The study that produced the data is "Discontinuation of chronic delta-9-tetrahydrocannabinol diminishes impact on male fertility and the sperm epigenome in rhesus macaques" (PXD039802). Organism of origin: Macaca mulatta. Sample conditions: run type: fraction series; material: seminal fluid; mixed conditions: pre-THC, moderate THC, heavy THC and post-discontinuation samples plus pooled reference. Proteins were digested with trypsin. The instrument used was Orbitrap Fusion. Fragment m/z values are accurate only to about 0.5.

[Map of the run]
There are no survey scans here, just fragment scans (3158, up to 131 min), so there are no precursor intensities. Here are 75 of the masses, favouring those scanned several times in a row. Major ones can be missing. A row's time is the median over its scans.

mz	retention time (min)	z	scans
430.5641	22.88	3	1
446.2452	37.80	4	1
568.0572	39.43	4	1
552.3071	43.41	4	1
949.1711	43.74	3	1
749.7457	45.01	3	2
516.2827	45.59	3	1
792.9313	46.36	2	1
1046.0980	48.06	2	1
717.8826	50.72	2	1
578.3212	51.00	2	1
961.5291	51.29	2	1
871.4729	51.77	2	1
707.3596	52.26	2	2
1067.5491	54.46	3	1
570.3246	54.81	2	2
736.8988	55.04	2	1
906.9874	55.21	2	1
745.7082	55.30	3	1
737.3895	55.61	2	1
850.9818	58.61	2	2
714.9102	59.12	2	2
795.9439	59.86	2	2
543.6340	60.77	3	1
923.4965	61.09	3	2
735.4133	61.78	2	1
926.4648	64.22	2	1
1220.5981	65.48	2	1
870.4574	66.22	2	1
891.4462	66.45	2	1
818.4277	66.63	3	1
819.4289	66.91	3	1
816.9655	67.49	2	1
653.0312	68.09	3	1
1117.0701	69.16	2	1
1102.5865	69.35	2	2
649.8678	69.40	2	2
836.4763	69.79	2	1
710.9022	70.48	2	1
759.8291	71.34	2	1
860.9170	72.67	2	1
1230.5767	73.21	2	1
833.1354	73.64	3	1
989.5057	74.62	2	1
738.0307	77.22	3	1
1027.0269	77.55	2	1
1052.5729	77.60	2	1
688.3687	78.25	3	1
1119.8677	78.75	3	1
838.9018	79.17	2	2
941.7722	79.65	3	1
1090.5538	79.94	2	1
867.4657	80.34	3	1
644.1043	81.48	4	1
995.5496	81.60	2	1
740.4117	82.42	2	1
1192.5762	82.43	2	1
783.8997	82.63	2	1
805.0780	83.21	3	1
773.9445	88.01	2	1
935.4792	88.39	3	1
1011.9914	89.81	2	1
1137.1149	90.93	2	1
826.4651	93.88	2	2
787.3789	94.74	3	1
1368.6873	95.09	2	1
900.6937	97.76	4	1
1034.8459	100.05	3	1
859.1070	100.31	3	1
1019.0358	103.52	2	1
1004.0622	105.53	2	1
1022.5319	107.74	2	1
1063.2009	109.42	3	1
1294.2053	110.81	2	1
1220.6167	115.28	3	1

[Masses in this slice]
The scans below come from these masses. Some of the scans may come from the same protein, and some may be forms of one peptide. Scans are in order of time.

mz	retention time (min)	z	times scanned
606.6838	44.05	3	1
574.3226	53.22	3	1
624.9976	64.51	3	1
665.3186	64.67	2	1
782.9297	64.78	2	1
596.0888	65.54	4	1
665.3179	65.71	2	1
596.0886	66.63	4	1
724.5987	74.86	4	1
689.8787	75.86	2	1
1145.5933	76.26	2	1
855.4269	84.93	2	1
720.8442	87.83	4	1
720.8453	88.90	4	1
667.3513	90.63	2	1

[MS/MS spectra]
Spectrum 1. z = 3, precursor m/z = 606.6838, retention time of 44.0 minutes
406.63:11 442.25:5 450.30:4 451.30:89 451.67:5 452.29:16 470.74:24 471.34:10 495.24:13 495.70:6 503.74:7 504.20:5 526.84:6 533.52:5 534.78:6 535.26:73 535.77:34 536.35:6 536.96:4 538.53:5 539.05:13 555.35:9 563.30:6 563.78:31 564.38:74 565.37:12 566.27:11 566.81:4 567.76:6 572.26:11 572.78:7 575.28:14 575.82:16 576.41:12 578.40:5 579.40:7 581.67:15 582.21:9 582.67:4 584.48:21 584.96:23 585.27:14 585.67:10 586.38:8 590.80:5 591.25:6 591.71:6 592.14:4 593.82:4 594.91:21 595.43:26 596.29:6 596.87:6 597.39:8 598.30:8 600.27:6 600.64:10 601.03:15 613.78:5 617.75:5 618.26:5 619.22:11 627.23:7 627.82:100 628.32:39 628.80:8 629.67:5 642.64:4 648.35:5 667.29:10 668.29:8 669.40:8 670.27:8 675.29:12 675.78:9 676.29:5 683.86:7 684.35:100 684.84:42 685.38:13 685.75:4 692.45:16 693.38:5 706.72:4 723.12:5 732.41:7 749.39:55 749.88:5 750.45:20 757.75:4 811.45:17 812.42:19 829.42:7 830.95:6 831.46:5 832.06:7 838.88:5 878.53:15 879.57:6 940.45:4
Fragment ions: 442.25 -> b1, 451.30 -> y1, 470.74 -> b5 2+, 535.26 -> b6 2+, 555.35 -> b2, 563.78 -> b7 2+, 564.38 -> y2, 565.37 -> y2 13C, 627.82 -> b8 2+, 684.84 -> b9 2+, 692.45 -> y3, 693.38 -> y3 13C, 749.39 -> y4, 812.42 -> b4, 878.53 -> y5, 879.57 -> y5 13C, 940.45 -> b5
What it could be:
* (+304.21)-HLEQQEGQLK(+304.21): confident, 99%
Protein: Involucrin (IVL, A0A1D5RFC6)

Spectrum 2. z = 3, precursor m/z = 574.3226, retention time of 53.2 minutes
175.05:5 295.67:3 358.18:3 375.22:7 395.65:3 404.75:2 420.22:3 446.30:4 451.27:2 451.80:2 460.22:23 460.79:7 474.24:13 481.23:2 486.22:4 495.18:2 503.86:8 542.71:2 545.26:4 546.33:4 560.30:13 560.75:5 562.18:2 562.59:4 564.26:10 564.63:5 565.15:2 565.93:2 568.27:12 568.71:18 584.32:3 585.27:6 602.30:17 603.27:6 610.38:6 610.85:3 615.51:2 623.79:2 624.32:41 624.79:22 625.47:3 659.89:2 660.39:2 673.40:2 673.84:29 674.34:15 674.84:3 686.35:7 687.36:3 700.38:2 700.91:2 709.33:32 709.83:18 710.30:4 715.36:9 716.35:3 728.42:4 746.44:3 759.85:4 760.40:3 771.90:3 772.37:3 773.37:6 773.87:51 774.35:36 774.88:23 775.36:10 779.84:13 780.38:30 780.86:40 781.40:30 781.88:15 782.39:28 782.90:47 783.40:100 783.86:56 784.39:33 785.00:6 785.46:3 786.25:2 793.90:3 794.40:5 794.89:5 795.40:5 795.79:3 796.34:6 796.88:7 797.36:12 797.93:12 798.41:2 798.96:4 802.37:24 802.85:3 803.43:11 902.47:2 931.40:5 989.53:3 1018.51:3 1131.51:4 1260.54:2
Fragment ions: 175.05 -> y1, 375.22 -> y3, 460.22 -> b5 2+, 474.24 -> y4, 503.86 -> b6 2+, 560.30 -> b7 2+, 568.71 -> parent-H2O 3+, 584.32 -> y5-H2O, 602.30 -> y5, 603.27 -> y5 13C, 624.32 -> b8 2+, 673.84 -> b9 2+, 686.35 -> b3-NH3, 687.36 -> b3-NH3 13C, 709.33 -> b10 2+, 715.36 -> y6, 716.35 -> y6 13C, 773.87 -> b11 2+, 802.37 -> y7, 902.47 -> b5-NH3, 931.40 -> y8, 1018.51 -> y9, 1131.51 -> y10, 1260.54 -> y11
What it could be:
* (+304.21)-RELSESLQVAER: confident, 99%
Protein: Clusterin (CLU, A0A5F7ZJ02)

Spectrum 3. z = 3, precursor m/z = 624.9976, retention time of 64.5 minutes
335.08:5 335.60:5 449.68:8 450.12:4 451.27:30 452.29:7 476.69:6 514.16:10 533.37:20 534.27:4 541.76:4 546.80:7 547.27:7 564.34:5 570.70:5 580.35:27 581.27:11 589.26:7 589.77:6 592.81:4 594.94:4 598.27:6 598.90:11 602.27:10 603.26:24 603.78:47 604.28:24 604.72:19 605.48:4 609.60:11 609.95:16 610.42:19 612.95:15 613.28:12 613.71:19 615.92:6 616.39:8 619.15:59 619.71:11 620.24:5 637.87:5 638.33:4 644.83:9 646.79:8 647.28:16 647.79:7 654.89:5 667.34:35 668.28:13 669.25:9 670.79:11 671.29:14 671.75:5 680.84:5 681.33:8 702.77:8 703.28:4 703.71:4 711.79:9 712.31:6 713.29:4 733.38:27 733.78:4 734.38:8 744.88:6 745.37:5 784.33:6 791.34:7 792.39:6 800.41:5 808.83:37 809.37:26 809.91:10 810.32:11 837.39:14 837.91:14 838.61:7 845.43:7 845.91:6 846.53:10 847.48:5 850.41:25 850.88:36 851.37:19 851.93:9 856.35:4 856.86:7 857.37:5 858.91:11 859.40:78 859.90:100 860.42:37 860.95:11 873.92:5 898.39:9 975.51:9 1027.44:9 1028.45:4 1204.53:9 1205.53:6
Fragment ions: 449.68 -> y7 2+, 514.16 -> y8 2+, 533.37 -> b2, 534.27 -> b2 13C, 602.27 -> b3-H2O, 619.15 -> parent-H2O 3+, 671.29 -> y11 2+, 680.84 -> b9 2+, 733.38 -> b4, 744.88 -> b10 2+, 784.33 -> y6, 808.83 -> b11 2+, 846.53 -> b5, 847.48 -> b5 13C, 850.41 -> b12-H2O 2+, 859.90 -> b12 2+, 898.39 -> y7, 975.51 -> b6, 1027.44 -> y8, 1028.45 -> y8 13C, 1204.53 -> b8, 1205.53 -> b8 13C
What it could be:
* (+304.21)-IDSLLENDRQQTH: confident, 99%
Protein: Clusterin (CLU, A0A5F7ZJ02)

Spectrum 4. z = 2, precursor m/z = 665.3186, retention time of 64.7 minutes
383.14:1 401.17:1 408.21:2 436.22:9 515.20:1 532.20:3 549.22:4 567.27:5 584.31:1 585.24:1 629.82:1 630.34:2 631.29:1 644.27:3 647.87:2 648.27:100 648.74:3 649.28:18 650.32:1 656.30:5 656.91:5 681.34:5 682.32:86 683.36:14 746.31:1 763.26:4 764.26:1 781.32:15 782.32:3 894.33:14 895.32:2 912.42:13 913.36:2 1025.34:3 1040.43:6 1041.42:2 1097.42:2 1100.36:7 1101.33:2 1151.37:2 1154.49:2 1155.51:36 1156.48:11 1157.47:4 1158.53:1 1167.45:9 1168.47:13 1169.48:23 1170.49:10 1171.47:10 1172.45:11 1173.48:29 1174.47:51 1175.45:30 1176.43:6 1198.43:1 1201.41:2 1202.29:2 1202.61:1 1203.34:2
Fragment ions: 408.21 -> a1, 436.22 -> b1, 532.20 -> y4-NH3, 567.27 -> b2, 630.34 -> y5-H2O, 648.27 -> y5, 656.30 -> parent-H2O 2+, 682.32 -> b3, 683.36 -> b3 13C, 781.32 -> b4, 782.32 -> b4 13C, 894.33 -> y7, 895.32 -> y7 13C, 912.42 -> b5, 913.36 -> b5 13C, 1040.43 -> b6, 1041.42 -> b6 13C, 1155.51 -> b7, 1156.48 -> b7 13C
What it could be:
* (+304.21)-MMDVMQDR: confident, 99%
Protein: Clusterin (CLU, A0A5F7ZJ02)

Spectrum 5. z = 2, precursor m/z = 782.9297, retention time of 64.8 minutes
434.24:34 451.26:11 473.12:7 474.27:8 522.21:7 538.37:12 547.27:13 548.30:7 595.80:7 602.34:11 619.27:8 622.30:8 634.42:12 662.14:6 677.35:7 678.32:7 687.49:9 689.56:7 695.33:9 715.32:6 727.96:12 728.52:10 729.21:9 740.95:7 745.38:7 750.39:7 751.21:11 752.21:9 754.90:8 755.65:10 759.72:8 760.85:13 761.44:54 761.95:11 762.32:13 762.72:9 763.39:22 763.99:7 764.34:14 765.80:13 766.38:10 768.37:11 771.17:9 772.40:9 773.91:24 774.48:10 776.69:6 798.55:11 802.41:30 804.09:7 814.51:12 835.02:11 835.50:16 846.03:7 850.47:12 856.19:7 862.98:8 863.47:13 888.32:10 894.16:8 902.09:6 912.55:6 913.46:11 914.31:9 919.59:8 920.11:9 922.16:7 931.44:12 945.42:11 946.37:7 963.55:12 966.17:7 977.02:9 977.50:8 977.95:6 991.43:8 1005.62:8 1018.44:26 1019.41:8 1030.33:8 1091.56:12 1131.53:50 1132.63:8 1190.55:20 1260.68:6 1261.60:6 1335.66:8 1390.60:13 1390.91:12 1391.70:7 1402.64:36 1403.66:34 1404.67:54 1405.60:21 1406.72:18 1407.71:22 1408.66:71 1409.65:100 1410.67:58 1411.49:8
Against scan 2, this peptide measures about 156.10 Da lighter. The peaks in common include that scan's y4, y5, y6, y7, y8, y9 and y10.
Fragment ions: 434.24 -> b1, 474.27 -> y4, 547.27 -> b2, 602.34 -> y5, 634.42 -> b3, 715.32 -> y6, 745.38 -> b4-H2O, 763.39 -> b4, 773.91 -> parent-H2O 2+, 802.41 -> y7, 850.47 -> b5, 913.46 -> y8-H2O, 931.44 -> y8, 945.42 -> b6-H2O, 946.37 -> b6-H2O 13C, 963.55 -> b6, 1018.44 -> y9, 1019.41 -> y9 13C, 1091.56 -> b7, 1131.53 -> y10, 1132.63 -> y10 13C, 1190.55 -> b8, 1261.60 -> b9, 1390.60 -> b10
What it could be:
* (+304.21)-ELSESLQVAER: confident, 99%
Protein: Clusterin (CLU, A0A5F7ZJ02)

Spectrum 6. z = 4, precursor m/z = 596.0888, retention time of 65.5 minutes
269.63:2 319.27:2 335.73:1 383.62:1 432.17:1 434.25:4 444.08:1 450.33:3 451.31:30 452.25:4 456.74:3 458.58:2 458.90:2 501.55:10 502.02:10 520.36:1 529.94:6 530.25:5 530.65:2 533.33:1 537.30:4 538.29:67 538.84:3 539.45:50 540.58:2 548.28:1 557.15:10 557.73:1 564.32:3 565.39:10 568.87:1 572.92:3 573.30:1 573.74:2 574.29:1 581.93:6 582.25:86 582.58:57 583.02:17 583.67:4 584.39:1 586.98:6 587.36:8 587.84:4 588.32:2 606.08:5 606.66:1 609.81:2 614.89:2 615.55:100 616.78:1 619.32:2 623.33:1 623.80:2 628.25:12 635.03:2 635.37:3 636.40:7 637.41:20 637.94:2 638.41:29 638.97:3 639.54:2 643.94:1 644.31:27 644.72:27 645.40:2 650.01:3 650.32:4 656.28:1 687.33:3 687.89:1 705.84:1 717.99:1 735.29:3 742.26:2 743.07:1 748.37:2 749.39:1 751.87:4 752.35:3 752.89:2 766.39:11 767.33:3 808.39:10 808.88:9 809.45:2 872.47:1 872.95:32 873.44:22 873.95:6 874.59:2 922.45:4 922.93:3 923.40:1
Fragment ions: 451.31 -> y1, 452.25 -> y1 13C, 502.02 -> b10 3+, 538.29 -> y2, 582.25 -> b12 3+, 615.55 -> b13 3+, 637.41 -> y3, 751.87 -> b10 2+, 766.39 -> y4, 767.33 -> y4 13C, 808.39 -> b11 2+, 872.95 -> b12 2+, 922.45 -> b13 2+
What it could be:
* (+304.21)-EVHLEPHVQEIEVSK(+304.21): confident, 99%
Protein: Plasminogen (PLG, P12545)

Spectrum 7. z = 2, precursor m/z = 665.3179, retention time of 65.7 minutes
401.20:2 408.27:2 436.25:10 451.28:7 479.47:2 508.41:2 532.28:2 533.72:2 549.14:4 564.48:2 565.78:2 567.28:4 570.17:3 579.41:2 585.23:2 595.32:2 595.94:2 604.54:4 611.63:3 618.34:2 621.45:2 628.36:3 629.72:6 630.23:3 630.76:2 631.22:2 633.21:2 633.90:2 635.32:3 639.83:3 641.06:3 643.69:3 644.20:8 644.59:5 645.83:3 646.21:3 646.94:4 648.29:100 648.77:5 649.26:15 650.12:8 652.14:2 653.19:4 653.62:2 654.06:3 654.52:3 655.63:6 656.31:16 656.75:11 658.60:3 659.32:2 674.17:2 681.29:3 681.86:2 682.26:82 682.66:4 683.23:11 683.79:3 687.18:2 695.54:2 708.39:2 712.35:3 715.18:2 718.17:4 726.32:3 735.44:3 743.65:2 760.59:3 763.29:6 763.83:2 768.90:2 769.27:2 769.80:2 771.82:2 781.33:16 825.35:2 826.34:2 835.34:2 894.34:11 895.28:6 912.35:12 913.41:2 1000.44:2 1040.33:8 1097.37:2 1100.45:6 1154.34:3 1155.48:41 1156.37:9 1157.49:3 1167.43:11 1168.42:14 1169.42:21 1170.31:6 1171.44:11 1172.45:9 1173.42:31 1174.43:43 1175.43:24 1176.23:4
Same precursor as scan 4. The peaks in common include scan 4's b1, b2, b3, b4, b5, b7, y5 and y7.
Fragment ions: 408.27 -> a1, 436.25 -> b1, 567.28 -> b2, 630.23 -> y5-H2O, 648.29 -> y5, 656.31 -> parent-H2O 2+, 682.26 -> b3, 781.33 -> b4, 894.34 -> y7, 895.28 -> y7 13C, 912.35 -> b5, 913.41 -> b5 13C, 1155.48 -> b7, 1156.37 -> b7 13C
What it could be:
* (+304.21)-MMDVMQDR: confident, 99%
Protein: Clusterin (CLU, A0A5F7ZJ02)

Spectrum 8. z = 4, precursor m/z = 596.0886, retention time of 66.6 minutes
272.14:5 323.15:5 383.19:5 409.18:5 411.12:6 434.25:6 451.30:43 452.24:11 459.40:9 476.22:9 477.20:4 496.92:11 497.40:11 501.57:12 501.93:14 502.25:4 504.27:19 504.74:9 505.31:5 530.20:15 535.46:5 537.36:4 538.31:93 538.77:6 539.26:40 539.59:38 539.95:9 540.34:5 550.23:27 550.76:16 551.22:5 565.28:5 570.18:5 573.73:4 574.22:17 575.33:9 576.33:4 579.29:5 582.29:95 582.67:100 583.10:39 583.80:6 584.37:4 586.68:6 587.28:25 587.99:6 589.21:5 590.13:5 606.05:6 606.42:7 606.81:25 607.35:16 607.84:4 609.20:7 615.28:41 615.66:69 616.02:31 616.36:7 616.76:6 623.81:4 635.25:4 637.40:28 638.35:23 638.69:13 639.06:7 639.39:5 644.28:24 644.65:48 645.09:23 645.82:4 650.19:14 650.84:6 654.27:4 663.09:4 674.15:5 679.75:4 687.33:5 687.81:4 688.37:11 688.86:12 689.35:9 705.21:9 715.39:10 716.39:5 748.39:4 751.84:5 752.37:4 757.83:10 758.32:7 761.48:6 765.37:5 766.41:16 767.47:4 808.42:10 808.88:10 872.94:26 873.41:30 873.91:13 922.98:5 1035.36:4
Same precursor as scan 6. Shared peaks include that scan's b11 2+, b12 2+, b12 3+, b13 3+, y1, y2, y3 and y4.
Fragment ions: 451.30 -> y1, 452.24 -> y1 13C, 538.31 -> y2, 539.59 -> b11 3+, 574.22 -> b7 2+, 582.67 -> b12 3+, 615.66 -> b13 3+, 637.40 -> y3, 644.65 -> b14 3+, 650.19 -> y14 3+, 766.41 -> y4, 767.47 -> y4 13C, 808.88 -> b11 2+, 873.41 -> b12 2+
What it could be:
* (+304.21)-EVHLEPHVQEIEVSK(+304.21): confident, 99%
Protein: Plasminogen (PLG, P12545)

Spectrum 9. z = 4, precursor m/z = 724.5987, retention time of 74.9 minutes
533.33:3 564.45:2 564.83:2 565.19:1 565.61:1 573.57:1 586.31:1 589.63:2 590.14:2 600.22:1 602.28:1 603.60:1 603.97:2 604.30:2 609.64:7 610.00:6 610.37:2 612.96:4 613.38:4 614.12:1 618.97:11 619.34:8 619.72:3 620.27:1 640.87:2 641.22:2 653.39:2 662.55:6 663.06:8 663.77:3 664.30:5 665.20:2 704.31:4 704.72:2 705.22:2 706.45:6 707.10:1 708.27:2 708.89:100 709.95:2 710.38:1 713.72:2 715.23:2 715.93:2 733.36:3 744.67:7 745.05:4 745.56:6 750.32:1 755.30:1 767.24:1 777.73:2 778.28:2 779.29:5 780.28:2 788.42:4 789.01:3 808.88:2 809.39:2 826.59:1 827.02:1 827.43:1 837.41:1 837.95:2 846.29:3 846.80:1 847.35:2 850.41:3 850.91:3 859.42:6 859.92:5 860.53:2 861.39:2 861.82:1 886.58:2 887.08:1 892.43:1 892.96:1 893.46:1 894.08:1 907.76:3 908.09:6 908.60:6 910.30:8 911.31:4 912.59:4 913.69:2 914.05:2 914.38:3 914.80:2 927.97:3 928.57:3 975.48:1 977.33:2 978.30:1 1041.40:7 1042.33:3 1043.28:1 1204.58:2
Fragment ions: 533.33 -> b2, 618.97 -> b13 3+, 663.06 -> b14 3+, 704.31 -> y11 2+, 733.36 -> b4, 779.29 -> y6, 780.28 -> y6 13C, 910.30 -> y7, 911.31 -> y7 13C, 1041.40 -> y8, 1042.33 -> y8 13C
What it could be:
* (+304.21)-IDSLLENDRQQTHMMDVM(+15.99)QDR: confident, 99%
Protein: Clusterin (CLU, A0A5F7ZJ02)

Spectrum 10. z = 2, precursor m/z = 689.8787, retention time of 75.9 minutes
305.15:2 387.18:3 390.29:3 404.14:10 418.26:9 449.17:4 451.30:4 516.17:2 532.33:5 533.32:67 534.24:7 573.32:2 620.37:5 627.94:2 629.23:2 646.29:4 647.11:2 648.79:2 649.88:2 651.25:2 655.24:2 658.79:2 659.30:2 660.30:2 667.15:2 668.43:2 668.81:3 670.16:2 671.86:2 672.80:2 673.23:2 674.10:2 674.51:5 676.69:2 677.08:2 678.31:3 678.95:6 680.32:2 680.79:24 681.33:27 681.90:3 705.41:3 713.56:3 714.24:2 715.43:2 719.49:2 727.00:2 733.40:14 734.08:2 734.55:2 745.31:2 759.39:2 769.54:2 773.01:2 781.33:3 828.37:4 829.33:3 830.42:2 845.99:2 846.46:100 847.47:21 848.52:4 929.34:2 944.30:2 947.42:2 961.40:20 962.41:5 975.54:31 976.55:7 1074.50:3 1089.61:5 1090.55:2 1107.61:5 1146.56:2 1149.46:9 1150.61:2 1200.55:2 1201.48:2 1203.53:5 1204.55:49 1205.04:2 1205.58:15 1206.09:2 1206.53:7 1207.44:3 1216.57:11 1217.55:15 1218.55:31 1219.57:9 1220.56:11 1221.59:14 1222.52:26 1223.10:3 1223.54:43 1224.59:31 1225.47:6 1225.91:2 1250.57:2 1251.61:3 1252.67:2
Compared with scan 3, the neutral mass is about 494.23 Da lighter. The peaks in common include that scan's b2, b4, b6 and b8. Shifted by that mass: scan 3's y7 to 404.14 (y3 here).
Fragment ions: 387.18 -> y3-NH3, 390.29 -> a1, 404.14 -> y3, 418.26 -> b1, 516.17 -> y4-NH3, 533.32 -> b2, 534.24 -> b2 13C, 620.37 -> b3, 646.29 -> y5, 647.11 -> y5 13C, 680.79 -> parent-H2O 2+, 705.41 -> a4, 733.40 -> b4, 759.39 -> y6, 828.37 -> y7-H2O, 846.46 -> y7 or b5, 961.40 -> y8, 962.41 -> y8 13C, 975.54 -> b6, 976.55 -> b6 13C, 1089.61 -> b7, 1090.55 -> b7 13C, 1204.55 -> b8
What it could be:
* (+304.21)-IDSLLENDR: confident, 99%
Protein: Clusterin (CLU, A0A5F7ZJ02)

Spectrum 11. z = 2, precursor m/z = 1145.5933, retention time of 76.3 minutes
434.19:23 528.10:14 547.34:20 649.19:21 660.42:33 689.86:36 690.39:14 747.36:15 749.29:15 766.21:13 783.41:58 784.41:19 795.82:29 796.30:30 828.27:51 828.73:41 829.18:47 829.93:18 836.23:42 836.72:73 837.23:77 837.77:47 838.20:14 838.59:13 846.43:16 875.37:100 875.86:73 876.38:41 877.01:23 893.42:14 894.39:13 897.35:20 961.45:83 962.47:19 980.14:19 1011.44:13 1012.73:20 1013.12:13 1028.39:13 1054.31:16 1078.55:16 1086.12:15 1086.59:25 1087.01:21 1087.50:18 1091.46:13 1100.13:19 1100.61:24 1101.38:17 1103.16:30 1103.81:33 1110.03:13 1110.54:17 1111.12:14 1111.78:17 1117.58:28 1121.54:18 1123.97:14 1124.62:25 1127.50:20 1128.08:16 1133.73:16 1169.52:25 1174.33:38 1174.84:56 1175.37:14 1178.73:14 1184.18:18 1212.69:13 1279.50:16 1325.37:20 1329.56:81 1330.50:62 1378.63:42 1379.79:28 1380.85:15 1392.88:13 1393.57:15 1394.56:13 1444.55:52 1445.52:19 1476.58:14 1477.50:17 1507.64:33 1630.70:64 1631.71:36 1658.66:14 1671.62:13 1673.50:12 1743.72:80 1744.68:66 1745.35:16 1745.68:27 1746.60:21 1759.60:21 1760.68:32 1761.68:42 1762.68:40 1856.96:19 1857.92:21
Fragment ions: 434.19 -> b1, 547.34 -> b2, 660.42 -> b3, 747.36 -> b4, 783.41 -> y7, 784.41 -> y7 13C, 846.43 -> b5, 897.35 -> y8, 961.45 -> b6, 962.47 -> b6 13C, 1011.44 -> y9, 1121.54 -> b7, 1169.52 -> y11, 1279.50 -> b9, 1329.56 -> y12, 1330.50 -> y12 13C, 1393.57 -> b10, 1394.56 -> b10 13C, 1444.55 -> y13, 1445.52 -> y13 13C, 1507.64 -> b11, 1630.70 -> y15, 1631.71 -> y15 13C, 1658.66 -> b13-NH3, 1743.72 -> y16, 1744.68 -> y16 13C, 1856.96 -> y17 or b15-H2O
What it could be:
* (+304.21)-EILSVDC(+57.02)SANNPAQAQLR: confident, 99%
Protein: Clusterin (CLU, A0A5F7ZJ02)

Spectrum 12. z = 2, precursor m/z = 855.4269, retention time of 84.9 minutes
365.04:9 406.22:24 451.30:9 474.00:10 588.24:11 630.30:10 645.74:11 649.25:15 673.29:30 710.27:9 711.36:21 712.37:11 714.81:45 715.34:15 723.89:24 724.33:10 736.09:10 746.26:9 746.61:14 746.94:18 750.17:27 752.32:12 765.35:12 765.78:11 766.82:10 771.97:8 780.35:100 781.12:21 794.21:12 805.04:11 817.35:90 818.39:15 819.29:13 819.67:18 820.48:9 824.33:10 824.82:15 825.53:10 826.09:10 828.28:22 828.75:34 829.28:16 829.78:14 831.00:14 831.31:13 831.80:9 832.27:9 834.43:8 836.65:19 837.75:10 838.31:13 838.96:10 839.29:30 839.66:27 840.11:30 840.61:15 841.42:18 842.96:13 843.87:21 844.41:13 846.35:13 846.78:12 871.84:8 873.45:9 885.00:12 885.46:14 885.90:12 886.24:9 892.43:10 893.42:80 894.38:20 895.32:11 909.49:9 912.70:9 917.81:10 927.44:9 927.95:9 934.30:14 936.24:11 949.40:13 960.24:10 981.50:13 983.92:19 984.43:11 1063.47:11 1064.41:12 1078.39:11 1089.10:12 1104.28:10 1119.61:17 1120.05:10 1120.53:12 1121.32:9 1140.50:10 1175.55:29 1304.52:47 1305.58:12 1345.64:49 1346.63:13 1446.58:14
Fragment ions: 365.04 -> y3, 406.22 -> b1, 588.24 -> y6-H2O, 746.26 -> b4, 817.35 -> y8, 818.39 -> y8 13C, 846.35 -> parent-H2O 2+, 893.42 -> b5, 894.38 -> b5 13C, 1078.39 -> y10, 1175.55 -> b8, 1304.52 -> y12, 1305.58 -> y12 13C, 1345.64 -> b10, 1346.63 -> b10 13C
What it could be:
* (+304.21)-TPENFPNAGLTMN: confident, 99%
Protein: Plasminogen (PLG, P12545)

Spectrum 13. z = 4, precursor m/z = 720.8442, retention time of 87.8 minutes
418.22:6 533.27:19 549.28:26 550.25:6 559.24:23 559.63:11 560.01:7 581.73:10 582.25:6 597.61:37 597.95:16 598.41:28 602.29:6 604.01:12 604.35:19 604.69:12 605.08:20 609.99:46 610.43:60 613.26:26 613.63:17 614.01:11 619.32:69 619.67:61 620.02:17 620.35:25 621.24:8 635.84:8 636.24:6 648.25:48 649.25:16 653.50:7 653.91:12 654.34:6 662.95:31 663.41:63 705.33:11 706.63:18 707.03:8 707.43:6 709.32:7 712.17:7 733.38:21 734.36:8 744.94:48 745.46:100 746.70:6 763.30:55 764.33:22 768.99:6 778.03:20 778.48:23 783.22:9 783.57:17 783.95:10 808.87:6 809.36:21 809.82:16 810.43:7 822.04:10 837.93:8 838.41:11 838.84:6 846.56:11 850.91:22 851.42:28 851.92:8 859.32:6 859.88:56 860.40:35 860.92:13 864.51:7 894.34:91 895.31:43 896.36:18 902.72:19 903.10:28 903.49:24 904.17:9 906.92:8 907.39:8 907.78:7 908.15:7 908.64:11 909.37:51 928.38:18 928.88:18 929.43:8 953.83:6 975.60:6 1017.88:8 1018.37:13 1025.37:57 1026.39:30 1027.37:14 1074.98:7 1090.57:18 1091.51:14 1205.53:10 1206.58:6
Compared with scan 9, this peptide measures about 15.02 Da lighter. Recurring here: that scan's b2, b4, b13 3+ and b14 3+.
Fragment ions: 533.27 -> b2, 549.28 -> y4, 550.25 -> y4 13C, 581.73 -> y9 2+, 597.61 -> y14 3+, 602.29 -> b3-H2O, 619.32 -> b13 3+, 648.25 -> y5, 649.25 -> y5 13C, 662.95 -> b14 3+, 733.38 -> b4, 734.36 -> b4 13C, 745.46 -> b10 2+, 763.30 -> y6, 764.33 -> y6 13C, 809.36 -> b11 2+, 838.41 -> y13 2+, 846.56 -> b5, 859.88 -> b12 2+, 894.34 -> y7, 895.31 -> y7 13C, 928.38 -> b13 2+, 975.60 -> b6, 1018.37 -> y16 2+, 1025.37 -> y8, 1026.39 -> y8 13C, 1090.57 -> b7, 1091.51 -> b7 13C, 1205.53 -> b8, 1206.58 -> b8 13C
What it could be:
* (+304.21)-IDSLLEN(+0.98)DRQQTHMMDVMQDR: tentative, 55%
* (+304.21)-IDSLLENDRQQ(+0.98)THMMDVMQDR: doubtful, 30%
* (+304.21)-IDSLLENDRQ(+0.98)QTHMMDVMQDR: doubtful, 15%
The peaks do not settle the modification site.
Protein: Clusterin (CLU, A0A5F7ZJ02)

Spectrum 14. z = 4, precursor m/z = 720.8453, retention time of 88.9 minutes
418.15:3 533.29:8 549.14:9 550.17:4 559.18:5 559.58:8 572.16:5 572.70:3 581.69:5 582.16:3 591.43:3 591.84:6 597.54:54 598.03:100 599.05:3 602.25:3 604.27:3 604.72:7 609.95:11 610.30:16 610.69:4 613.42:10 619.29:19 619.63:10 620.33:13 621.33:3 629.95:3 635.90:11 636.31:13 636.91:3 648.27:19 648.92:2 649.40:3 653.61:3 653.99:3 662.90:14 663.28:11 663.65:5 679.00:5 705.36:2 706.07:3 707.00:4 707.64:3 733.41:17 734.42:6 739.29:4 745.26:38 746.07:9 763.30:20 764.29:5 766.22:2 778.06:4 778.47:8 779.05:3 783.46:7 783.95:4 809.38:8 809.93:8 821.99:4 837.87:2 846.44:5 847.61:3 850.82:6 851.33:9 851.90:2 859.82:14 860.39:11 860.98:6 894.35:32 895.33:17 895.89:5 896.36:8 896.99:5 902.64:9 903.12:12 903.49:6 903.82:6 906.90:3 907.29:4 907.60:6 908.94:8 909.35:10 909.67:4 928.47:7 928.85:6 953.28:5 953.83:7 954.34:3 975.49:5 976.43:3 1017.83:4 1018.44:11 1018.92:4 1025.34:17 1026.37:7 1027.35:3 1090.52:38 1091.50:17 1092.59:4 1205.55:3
Relative to scan 9, the neutral mass is about 15.01 Da lighter. Recurring here: that scan's b2, b4, b13 3+ and b14 3+.
Fragment ions: 418.15 -> y3, 533.29 -> b2, 549.14 -> y4, 550.17 -> y4 13C, 559.58 -> y13 3+, 598.03 -> y14 3+, 619.29 -> b13 3+, 648.27 -> y5, 663.28 -> b14 3+, 733.41 -> b4, 734.42 -> b4 13C, 745.26 -> b10 2+ or b16 3+, 763.30 -> y6, 764.29 -> y6 13C, 809.38 -> b11 2+, 846.44 -> b5, 847.61 -> b5 13C, 859.82 -> b12 2+, 894.35 -> y7, 895.33 -> y7 13C, 895.89 -> y14 2+, 928.47 -> b13 2+, 975.49 -> b6, 976.43 -> b6 13C, 1025.34 -> y8, 1026.37 -> y8 13C, 1090.52 -> b7, 1091.50 -> b7 13C, 1205.55 -> b8
What it could be:
* (+304.21)-IDSLLEN(+0.98)DRQQTHMMDVMQDR: fairly confident, 85%
* (+304.21)-IDSLLENDRQ(+0.98)QTHMMDVMQDR: doubtful, 5%
The peaks do not settle the modification site.
Protein: Clusterin (CLU, A0A5F7ZJ02)

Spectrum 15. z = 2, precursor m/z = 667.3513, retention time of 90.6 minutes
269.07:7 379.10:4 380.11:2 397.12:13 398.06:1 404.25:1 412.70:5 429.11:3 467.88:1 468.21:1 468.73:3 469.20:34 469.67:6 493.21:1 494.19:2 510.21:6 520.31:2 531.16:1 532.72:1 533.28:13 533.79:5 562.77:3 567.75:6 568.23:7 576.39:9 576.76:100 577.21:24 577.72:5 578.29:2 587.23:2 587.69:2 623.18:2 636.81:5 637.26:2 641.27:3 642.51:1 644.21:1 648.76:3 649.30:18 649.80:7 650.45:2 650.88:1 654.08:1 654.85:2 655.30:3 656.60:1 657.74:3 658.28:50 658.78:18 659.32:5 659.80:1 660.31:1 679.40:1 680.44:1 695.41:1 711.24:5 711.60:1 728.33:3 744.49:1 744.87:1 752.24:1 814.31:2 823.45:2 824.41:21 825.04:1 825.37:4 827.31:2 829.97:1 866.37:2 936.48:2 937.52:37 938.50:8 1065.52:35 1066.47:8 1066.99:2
Fragment ions: 269.07 -> y2, 379.10 -> y3-H2O, 397.12 -> y3, 398.06 -> y3 13C, 510.21 -> y4, 658.28 -> parent-H2O 2+, 711.24 -> b3, 824.41 -> b4, 937.52 -> b5, 938.50 -> b5 13C, 1065.52 -> b6, 1066.47 -> b6 13C
What it could be:
* (+304.21)-YNELLQSY: confident, 99%
Protein: Clusterin (CLU, A0A5F7ZJ02)

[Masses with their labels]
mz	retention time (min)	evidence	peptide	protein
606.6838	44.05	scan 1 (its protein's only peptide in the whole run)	(+304.21)-HLEQQEGQLK(+304.21)	IVL (rests on one peptide)
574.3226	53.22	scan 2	(+304.21)-RELSESLQVAER	CLU
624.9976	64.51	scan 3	(+304.21)-IDSLLENDRQQTH	CLU
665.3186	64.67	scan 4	(+304.21)-MMDVMQDR	CLU
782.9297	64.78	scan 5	(+304.21)-ELSESLQVAER	CLU
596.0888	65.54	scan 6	(+304.21)-EVHLEPHVQEIEVSK(+304.21)	PLG
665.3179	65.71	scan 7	(+304.21)-MMDVMQDR	CLU
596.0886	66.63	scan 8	(+304.21)-EVHLEPHVQEIEVSK(+304.21)	PLG
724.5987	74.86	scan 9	(+304.21)-IDSLLENDRQQTHMMDVM(+15.99)QDR	CLU
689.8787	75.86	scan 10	(+304.21)-IDSLLENDR	CLU
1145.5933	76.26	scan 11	(+304.21)-EILSVDC(+57.02)SANNPAQAQLR	CLU
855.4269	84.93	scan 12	(+304.21)-TPENFPNAGLTMN	PLG
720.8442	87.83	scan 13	(+304.21)-IDSLLEN(+0.98)DRQQTHMMDVMQDR (site uncertain)	CLU
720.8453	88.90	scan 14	(+304.21)-IDSLLEN(+0.98)DRQQTHMMDVMQDR (site uncertain)	CLU
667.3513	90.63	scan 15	(+304.21)-YNELLQSY	CLU

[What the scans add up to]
- Scans 2, 3, 4, 5, 7, 9, 10, 11, 13, 14 and 15: 8 peptides of Clusterin (CLU, A0A5F7ZJ02). These scans cover residues 199-219, 347-376 and 381-388 of its 489 residues.
- Scans 6, 8 and 12: 2 peptides of Plasminogen (PLG, P12545). These scans cover residues 412-424 and 642-656 of its 810 residues.